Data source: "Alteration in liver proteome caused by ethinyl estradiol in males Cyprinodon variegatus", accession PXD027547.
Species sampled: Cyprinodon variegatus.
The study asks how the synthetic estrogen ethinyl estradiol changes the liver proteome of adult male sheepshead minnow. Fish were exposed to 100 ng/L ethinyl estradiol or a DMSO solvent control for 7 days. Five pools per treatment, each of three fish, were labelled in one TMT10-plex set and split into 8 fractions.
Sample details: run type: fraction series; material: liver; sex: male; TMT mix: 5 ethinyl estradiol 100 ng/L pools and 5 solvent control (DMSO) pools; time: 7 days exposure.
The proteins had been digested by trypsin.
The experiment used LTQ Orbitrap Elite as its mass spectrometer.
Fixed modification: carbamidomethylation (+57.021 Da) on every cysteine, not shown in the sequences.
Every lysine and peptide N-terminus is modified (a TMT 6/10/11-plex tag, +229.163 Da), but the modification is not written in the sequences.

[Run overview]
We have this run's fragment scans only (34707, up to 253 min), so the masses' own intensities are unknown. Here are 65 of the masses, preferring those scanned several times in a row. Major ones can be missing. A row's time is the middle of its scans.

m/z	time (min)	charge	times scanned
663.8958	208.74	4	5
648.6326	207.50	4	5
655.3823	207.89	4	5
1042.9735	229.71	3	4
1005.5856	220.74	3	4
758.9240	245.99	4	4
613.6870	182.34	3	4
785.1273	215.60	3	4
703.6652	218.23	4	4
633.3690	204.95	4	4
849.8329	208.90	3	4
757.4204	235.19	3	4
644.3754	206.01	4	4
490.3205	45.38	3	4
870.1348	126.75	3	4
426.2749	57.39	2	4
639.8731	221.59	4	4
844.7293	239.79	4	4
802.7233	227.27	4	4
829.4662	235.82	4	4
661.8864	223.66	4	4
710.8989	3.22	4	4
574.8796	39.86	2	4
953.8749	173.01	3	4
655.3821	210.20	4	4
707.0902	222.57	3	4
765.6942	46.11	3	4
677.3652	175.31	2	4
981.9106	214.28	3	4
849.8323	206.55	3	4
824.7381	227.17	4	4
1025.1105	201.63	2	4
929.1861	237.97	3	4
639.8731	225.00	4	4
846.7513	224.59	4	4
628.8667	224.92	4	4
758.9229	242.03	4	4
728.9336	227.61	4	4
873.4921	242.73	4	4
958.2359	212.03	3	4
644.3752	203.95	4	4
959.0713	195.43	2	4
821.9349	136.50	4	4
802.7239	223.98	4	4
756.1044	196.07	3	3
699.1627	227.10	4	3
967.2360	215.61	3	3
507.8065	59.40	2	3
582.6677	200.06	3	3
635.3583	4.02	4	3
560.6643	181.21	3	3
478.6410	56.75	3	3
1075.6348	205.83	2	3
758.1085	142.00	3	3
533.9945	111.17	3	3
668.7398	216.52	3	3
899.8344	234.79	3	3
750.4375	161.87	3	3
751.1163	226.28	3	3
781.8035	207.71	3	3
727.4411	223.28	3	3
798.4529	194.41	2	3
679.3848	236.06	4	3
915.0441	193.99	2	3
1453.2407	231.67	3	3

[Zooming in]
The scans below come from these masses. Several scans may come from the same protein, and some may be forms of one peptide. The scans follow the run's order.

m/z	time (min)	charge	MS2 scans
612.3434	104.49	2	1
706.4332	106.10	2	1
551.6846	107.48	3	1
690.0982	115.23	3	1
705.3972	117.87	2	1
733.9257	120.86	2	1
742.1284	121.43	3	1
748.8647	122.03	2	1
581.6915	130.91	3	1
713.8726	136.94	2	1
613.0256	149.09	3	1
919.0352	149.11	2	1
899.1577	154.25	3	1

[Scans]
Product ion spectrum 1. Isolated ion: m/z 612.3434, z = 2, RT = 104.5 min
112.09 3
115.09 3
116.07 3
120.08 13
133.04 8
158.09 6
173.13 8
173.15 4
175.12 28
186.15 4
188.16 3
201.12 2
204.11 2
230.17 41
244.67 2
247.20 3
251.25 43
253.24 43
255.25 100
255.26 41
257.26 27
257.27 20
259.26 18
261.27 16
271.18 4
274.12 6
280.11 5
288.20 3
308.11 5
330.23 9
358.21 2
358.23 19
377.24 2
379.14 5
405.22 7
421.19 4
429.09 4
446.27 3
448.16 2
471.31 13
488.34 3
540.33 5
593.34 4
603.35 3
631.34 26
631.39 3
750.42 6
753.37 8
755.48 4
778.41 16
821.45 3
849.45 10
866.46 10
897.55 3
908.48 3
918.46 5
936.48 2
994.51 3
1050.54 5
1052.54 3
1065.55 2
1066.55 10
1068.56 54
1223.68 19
Match: QLCFASIR (very high)
Source protein: Dicarboxylate carrier UCP2 (A0A3Q2DR56)
Peak annotations: y1 +R (175.12), y2 +I (288.20), y4 +AS (446.27), y5 +F (593.34), y6 +C (753.37), y7 +L (866.46), b1 +Q (358.23), b2 +L (471.31), b3 +C (631.34), b4 +F (778.41), b5 +A (849.45), b6 +S (936.48), y1-NH3 (158.09), y2-NH3 (271.18), y3-NH3 (358.21), b6-H2O (918.46), a1 (330.23), a4 (750.42), a5 (821.45), a6 (908.48), precursor (1223.68), internal-CFA (379.14), internal-LCF (421.19), imm(R-NH3) (112.09), imm(F) (120.08), imm(C(cam)) (133.04), whole tag (230.17)

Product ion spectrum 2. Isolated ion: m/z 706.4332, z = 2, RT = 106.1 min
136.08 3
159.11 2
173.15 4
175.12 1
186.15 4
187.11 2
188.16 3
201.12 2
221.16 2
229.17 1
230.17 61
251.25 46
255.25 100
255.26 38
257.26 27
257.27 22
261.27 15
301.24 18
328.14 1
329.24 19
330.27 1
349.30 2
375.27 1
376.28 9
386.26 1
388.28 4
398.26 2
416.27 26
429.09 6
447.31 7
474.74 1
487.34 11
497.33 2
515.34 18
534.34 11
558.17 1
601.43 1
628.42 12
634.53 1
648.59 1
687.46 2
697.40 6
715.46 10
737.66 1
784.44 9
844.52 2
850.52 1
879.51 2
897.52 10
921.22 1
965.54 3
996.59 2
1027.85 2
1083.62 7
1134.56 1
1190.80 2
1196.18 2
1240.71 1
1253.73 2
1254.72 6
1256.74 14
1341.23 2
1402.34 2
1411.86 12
Match: VSVLSYSAK (very high)
Source protein: Delta-aminolevulinic acid dehydratase (A0A3Q2CRZ6)
Peak annotations: y1 +K (376.28), y2 +A (447.31), y3 +S (534.34), y4 +Y (697.40), y5 +S (784.44), y6 +L (897.52), y7 +V (996.59), y8 +S (1083.62), b1 +V (329.24), b2 +S (416.27), b3 +V (515.34), b4 +L (628.42), b5 +S (715.46), b7 +YS (965.54), y6-H2O (879.51), b2-H2O (398.26), b3-H2O (497.33), a1 (301.24), a2 (388.28), a3 (487.34), a5 (687.46), precursor (1411.86), imm(Y) (136.08), whole tag (230.17)

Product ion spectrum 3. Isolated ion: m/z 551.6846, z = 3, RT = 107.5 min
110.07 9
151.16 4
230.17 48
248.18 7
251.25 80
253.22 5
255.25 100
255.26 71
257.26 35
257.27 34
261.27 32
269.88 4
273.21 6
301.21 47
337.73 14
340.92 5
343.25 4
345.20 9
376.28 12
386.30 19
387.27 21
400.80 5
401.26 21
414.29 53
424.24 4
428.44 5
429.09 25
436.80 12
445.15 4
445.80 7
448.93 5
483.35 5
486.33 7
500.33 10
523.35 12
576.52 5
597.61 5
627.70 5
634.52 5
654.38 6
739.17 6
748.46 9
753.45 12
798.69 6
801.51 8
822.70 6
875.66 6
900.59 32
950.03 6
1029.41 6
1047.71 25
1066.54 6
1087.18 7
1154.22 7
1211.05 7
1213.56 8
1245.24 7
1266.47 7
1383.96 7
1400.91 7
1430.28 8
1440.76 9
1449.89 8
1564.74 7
Match: DKVVVFMK (low)
Source protein: Glutaredoxin-related protein 5, mitochondrial (A0A3Q2DL18), if the peptide is right
Peak annotations: y1 +K (376.28), y3 +FM (654.38), y4 +V (753.45), b1 +D (345.20), b3 +KV (801.51), b3++ (401.26), b4 +V (900.59), b5++ +V (500.33), whole tag (230.17)

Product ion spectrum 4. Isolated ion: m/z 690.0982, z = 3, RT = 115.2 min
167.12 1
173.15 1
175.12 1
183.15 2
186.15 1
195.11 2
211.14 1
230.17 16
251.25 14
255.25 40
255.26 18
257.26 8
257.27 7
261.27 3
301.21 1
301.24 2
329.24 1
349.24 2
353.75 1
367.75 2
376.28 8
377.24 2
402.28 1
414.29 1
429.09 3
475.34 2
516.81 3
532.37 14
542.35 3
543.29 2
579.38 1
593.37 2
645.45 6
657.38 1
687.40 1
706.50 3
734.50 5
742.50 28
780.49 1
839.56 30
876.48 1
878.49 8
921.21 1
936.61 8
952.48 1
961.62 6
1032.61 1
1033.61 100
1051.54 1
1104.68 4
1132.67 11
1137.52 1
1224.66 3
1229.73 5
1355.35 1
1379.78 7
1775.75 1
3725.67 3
Match: FKPSDVPPPLGVK (very high)
Source protein: Dicarboxylate carrier UCP2 (A0A3Q2DR56)
Peak annotations: y1 +K (376.28), y2 +V (475.34), y3 +G (532.37), y4 +L (645.45), y5 +P (742.50), y6 +P (839.56), y7 +P (936.61), b1 +F (377.24), b2 +K (734.50), b2++ (367.75), b5 +PSD (1033.61), b6 +V (1132.67), b7 +P (1229.73), a1 (349.24), a2 (706.50), a6 (1104.68), internal-PP-CO (167.12), internal-PL-CO (183.15), internal-PP (195.11), internal-PL (211.14), internal-KPS (542.35), internal-KPSD (657.38), whole tag (230.17)

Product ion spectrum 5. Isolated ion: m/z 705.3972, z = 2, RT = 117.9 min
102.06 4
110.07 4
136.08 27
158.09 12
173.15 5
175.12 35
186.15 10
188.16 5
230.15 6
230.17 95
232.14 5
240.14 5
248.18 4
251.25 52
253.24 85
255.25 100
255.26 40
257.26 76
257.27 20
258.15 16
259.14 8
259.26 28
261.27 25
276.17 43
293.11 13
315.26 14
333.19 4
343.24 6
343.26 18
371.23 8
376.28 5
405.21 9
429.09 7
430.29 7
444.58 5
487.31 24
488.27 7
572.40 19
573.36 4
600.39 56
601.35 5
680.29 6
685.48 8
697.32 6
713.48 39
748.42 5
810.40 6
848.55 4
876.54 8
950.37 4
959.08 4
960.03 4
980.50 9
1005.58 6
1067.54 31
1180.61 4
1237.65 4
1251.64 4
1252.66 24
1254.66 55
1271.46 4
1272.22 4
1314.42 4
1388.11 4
Match: ISGLIYEETR (very high)
Source protein: Histone H4 (A0A3Q2CYS5)
Peak annotations: y1 +R (175.12), y2 +T (276.17), y3 +E (405.21), y5 +YE (697.32), y6 +I (810.40), y8 +GL (980.50), y9 +S (1067.54), b1 +I (343.26), b2 +S (430.29), b3 +G (487.31), b4 +L (600.39), b5 +I (713.48), b6 +Y (876.54), b7 +E (1005.58), y1-NH3 (158.09), y2-NH3 (259.14), y5-NH3 (680.29), a1 (315.26), a4 (572.40), a5 (685.48), internal-SGL-H2O (240.14), internal-SGL (258.15), internal-SGLI (371.23), imm(E) (102.06), imm(Y) (136.08), whole tag (230.17)

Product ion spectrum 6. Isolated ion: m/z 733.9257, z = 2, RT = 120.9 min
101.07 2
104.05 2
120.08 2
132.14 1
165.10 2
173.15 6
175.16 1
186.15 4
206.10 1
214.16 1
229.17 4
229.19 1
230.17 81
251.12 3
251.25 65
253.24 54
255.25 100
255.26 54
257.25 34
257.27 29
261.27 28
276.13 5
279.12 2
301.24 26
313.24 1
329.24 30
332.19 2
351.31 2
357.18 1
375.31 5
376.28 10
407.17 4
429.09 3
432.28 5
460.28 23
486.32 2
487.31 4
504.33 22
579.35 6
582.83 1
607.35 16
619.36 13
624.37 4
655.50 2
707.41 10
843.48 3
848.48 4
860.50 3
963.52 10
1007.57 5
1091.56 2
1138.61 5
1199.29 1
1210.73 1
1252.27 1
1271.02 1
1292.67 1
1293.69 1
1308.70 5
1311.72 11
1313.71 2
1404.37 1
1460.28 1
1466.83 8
Match: VMFQIDQK (very high)
Source protein: Mammalian ependymin-related protein 1 (A0A3Q2CS84)
Peak annotations: y1 +K (376.28), y2 +Q (504.33), y3 +D (619.36), y5 +QI (860.50), y6 +F (1007.57), y7 +M (1138.61), b1 +V (329.24), b2 +M (460.28), b3 +F (607.35), b5 +QI (848.48), b6 +D (963.52), y2-H2O (486.32), y2-NH3 (487.31), y5-NH3 (843.48), a1 (301.24), a2 (432.28), a3 (579.35), precursor (1466.83), internal-QID (357.18), internal-MFQ (407.17), imm(Q) (101.07), imm(M) (104.05), imm(F) (120.08), whole tag (230.17)

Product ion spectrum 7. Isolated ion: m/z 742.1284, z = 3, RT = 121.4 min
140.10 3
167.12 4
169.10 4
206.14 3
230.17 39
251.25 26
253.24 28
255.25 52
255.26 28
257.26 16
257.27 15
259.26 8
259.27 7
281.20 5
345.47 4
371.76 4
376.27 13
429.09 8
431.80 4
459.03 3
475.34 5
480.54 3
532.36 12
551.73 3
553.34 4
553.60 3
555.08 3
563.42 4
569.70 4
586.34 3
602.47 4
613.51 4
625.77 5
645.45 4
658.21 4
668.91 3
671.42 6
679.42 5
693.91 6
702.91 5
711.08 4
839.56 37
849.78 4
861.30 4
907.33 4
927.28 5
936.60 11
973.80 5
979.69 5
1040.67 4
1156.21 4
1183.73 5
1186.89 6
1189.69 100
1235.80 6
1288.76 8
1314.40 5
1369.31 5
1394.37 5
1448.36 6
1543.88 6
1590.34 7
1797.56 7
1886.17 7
Against scan 4, the neutral mass is about 156.09 Da heavier. The peaks in common include scan 4's y1, y2, y3, y4, y6 and y7. Moved by the same mass: scan 4's b5 to 1189.69 (b7 here), b6 to 1288.76 (b8 here).
Match: VGFKPSDVPPPLGVK (very high)
Source protein: Dicarboxylate carrier UCP2 (A0A3Q2DR56)
Peak annotations: y1 +K (376.27), y2 +V (475.34), y3 +G (532.36), y4 +L (645.45), y5++ +P (371.76), y6 +P (839.56), y7 +P (936.60), b7 (1189.69), b8 +V (1288.76), b7-H2O++ (586.34), whole tag (230.17)

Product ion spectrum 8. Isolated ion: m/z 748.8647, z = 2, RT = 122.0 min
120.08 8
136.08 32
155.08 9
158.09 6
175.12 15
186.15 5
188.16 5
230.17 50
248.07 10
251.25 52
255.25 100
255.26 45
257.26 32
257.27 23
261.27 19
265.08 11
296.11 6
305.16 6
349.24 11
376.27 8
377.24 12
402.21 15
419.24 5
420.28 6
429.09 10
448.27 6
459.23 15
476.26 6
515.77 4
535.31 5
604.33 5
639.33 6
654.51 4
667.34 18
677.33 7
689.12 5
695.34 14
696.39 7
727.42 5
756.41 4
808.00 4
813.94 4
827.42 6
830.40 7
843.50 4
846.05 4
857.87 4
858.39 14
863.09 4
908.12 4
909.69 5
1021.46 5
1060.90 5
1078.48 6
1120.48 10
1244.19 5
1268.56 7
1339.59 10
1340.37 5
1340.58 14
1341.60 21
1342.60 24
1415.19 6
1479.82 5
Match: FASCYYGPFR (very high)
Source protein: Delta-aminolevulinic acid dehydratase (A0A3Q2CRZ6)
Peak annotations: y1 +R (175.12), y3 +PF (419.24), y4 +G (476.26), y5 +Y (639.33), y9 (1120.48), b1 +F (377.24), b2 +A (448.27), b3 +S (535.31), b4 +C (695.34), b5 +Y (858.39), b6 +Y (1021.46), b7 +G (1078.48), y1-NH3 (158.09), y2-NH3 (305.16), y3-NH3 (402.21), y4-NH3 (459.23), b4-H2O (677.33), a1 (349.24), a2 (420.28), a4 (667.34), a5 (830.40), imm(F) (120.08), imm(Y) (136.08), whole tag (230.17)

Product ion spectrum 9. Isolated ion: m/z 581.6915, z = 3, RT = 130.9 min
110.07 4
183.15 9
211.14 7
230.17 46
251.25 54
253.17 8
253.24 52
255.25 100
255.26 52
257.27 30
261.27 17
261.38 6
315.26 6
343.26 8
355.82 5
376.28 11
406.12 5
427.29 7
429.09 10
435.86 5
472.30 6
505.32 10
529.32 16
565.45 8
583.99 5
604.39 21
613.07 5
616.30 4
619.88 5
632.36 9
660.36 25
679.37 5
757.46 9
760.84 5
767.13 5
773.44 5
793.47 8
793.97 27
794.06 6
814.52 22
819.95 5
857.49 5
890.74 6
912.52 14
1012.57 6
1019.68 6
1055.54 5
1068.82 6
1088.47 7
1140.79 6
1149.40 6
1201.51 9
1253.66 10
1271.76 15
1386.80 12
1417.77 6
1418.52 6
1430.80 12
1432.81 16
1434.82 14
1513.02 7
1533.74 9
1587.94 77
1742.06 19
Match: LEGMLRPLVEK (very high)
Source protein: Delta-aminolevulinic acid dehydratase (A0A3Q2CRZ6)
Peak annotations: y1 +K (376.28), y2 +E (505.32), y2++ (253.17), y3 +V (604.39), y5 +PL (814.52), y9 (1271.76), b1 +L (343.26), b2 +E (472.30), b3 +G (529.32), b4 +M (660.36), b5 +L (773.44), b9++ (619.88), b6-NH3 (912.52), a1 (315.26), a4 (632.36), whole tag (230.17)

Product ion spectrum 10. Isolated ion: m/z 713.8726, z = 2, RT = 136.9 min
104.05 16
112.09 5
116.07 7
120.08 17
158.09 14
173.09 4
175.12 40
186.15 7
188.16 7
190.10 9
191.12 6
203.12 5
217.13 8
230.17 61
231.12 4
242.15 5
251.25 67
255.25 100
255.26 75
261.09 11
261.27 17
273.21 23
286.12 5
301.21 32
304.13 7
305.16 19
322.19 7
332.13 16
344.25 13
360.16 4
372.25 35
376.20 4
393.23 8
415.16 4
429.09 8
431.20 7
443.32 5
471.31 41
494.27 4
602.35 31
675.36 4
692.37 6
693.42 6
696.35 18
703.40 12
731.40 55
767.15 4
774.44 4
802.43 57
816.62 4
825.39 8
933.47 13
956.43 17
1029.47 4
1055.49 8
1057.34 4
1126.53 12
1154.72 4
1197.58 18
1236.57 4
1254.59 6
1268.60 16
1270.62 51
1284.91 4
Match: AAVMEAMTAFR (very high)
Source protein: Delta-aminolevulinic acid dehydratase (A0A3Q2CRZ6)
Peak annotations: y1 +R (175.12), y2 +F (322.19), y3 +A (393.23), y4 +T (494.27), y6 +AM (696.35), y7 +E (825.39), y8 +M (956.43), y9 +V (1055.49), y10 +A (1126.53), b1 +A (301.21), b2 +A (372.25), b3 +V (471.31), b4 +M (602.35), b5 +E (731.40), b6 +A (802.43), b7 +M (933.47), y1-NH3 (158.09), y2-NH3 (305.16), y3-NH3 (376.20), a1 (273.21), a2 (344.25), a3 (443.32), a5 (703.40), a6 (774.44), internal-TA (173.09), internal-VM-CO (203.12), internal-VM (231.12), internal-ME (261.09), internal-AMT-H2O (286.12), internal-AMT (304.13), internal-MEA (332.13), internal-VME (360.16), internal-AVME (431.20), imm(M) (104.05), imm(R-NH3) (112.09), imm(F) (120.08), whole tag (230.17)

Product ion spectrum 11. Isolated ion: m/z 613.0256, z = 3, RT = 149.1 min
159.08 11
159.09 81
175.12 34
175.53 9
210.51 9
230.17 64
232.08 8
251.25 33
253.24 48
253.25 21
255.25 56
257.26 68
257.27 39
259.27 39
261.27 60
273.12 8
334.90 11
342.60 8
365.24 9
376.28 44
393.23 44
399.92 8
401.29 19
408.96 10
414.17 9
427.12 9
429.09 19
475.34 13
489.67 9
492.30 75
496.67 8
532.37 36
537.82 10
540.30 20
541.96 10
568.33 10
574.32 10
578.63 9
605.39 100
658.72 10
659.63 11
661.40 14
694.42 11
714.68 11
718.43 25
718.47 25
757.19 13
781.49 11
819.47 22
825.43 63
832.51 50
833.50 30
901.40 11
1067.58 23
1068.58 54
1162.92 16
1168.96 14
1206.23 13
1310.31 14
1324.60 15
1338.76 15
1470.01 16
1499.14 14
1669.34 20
Match: YVLINWTGEGVK (very high)
Source protein: Drebrin like (A0A3Q2CN80)
Peak annotations: y1 +K (376.28), y2 +V (475.34), y3 +G (532.37), y4 +E (661.40), y5 +G (718.43), b1 +Y (393.23), b2 +V (492.30), b3 +L (605.39), b4 +I (718.47), b5 +N (832.51), a1 (365.24), imm(W) (159.09), whole tag (230.17)

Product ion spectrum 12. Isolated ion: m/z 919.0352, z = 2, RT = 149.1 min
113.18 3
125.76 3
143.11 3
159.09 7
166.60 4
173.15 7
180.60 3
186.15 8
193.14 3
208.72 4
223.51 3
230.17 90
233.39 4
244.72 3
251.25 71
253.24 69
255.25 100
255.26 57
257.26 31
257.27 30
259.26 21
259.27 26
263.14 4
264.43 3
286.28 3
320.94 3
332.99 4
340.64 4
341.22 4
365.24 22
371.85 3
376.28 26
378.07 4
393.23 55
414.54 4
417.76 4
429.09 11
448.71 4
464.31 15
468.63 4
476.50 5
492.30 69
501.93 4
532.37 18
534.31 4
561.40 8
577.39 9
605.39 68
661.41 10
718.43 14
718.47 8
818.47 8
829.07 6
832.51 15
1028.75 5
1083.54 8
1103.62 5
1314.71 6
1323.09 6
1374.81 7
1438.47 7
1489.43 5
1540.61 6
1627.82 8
Same neutral mass as scan 11, at another charge and at about the same time. The peaks in common include that scan's b2, b3, b4, b5, y1, y3, y4 and y5.
Match: YVLINWTGEGVK (very high)
Source protein: Drebrin like (A0A3Q2CN80)
Peak annotations: y1 +K (376.28), y3 +GV (532.37), y4 +E (661.41), y5 +G (718.43), b1 +Y (393.23), b2 +V (492.30), b3 +L (605.39), b4 +I (718.47), b5 +N (832.51), a1 (365.24), a2 (464.31), a3 (577.39), internal-LIN (341.22), imm(W) (159.09), whole tag (230.17)

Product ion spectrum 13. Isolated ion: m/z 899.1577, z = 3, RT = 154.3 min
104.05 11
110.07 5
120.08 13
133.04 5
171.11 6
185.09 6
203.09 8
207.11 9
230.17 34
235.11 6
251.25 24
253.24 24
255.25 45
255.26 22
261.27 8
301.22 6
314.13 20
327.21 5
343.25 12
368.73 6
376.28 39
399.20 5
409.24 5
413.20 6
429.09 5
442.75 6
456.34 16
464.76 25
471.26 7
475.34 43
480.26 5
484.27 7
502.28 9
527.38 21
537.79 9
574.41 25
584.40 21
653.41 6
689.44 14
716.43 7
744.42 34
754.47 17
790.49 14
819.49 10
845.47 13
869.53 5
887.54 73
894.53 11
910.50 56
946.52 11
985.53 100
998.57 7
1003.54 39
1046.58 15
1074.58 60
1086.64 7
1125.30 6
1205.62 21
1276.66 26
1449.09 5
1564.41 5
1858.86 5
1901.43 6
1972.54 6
Match: ILAGCTTGAMAVSFAQPTDVVK (very high)
Source protein: Dicarboxylate carrier UCP2 (A0A3Q2DR56)
Peak annotations: y1 +K (376.28), y2 +V (475.34), y3 +V (574.41), y4 +D (689.44), y5 +T (790.49), y6 +P (887.54), y8 +AQ (1086.64), b1 +I (343.25), b2 +L (456.34), b3 +A (527.38), b4 +G (584.40), b5 +C (744.42), b6 +T (845.47), b7 +T (946.52), b8 +G (1003.54), b9 +A (1074.58), b10 +M (1205.62), b11 +A (1276.66), y6-H2O (869.53), y7-NH3 (998.57), b8-H2O (985.53), a5 (716.43), a9 (1046.58), internal-AV (171.11), internal-AM (203.09), internal-SF-CO (207.11), internal-SF (235.11), internal-PTD (314.13), internal-PTDV (413.20), imm(M) (104.05), imm(F) (120.08), imm(C(cam)) (133.04), whole tag (230.17)

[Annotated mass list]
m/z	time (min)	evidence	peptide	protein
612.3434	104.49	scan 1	QLCFASIR	Dicarboxylate carrier UCP2 (A0A3Q2DR56)
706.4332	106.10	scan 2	VSVLSYSAK	Delta-aminolevulinic acid dehydratase (A0A3Q2CRZ6)
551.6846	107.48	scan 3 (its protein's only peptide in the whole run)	DKVVVFMK (uncertain)	Glutaredoxin-related protein 5, mitochondrial (A0A3Q2DL18), if the peptide is right (rests on one peptide)
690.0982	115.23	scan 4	FKPSDVPPPLGVK	Dicarboxylate carrier UCP2 (A0A3Q2DR56)
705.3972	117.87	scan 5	ISGLIYEETR	Histone H4 (A0A3Q2CYS5)
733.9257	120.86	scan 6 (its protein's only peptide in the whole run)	VMFQIDQK	Mammalian ependymin-related protein 1 (A0A3Q2CS84) (rests on one peptide)
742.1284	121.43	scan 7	VGFKPSDVPPPLGVK	Dicarboxylate carrier UCP2 (A0A3Q2DR56)
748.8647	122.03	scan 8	FASCYYGPFR	Delta-aminolevulinic acid dehydratase (A0A3Q2CRZ6)
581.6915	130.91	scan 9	LEGMLRPLVEK	Delta-aminolevulinic acid dehydratase (A0A3Q2CRZ6)
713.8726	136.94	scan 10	AAVMEAMTAFR	Delta-aminolevulinic acid dehydratase (A0A3Q2CRZ6)
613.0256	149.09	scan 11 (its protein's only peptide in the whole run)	YVLINWTGEGVK	Drebrin like (A0A3Q2CN80) (rests on one peptide)
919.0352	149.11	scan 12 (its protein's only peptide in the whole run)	YVLINWTGEGVK	Drebrin like (A0A3Q2CN80) (rests on one peptide)
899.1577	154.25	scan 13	ILAGCTTGAMAVSFAQPTDVVK	Dicarboxylate carrier UCP2 (A0A3Q2DR56)

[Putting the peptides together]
- Scans 1, 4, 7 and 13: 4 peptides of Dicarboxylate carrier UCP2 (A0A3Q2DR56). These scans cover residues 2-16, 85-92 and 116-137 of its 305 residues.
- Scans 2, 8, 9 and 10: 4 peptides of Delta-aminolevulinic acid dehydratase (A0A3Q2CRZ6). These scans cover residues 63-73, 193-211 and 300-310 of its 331 residues.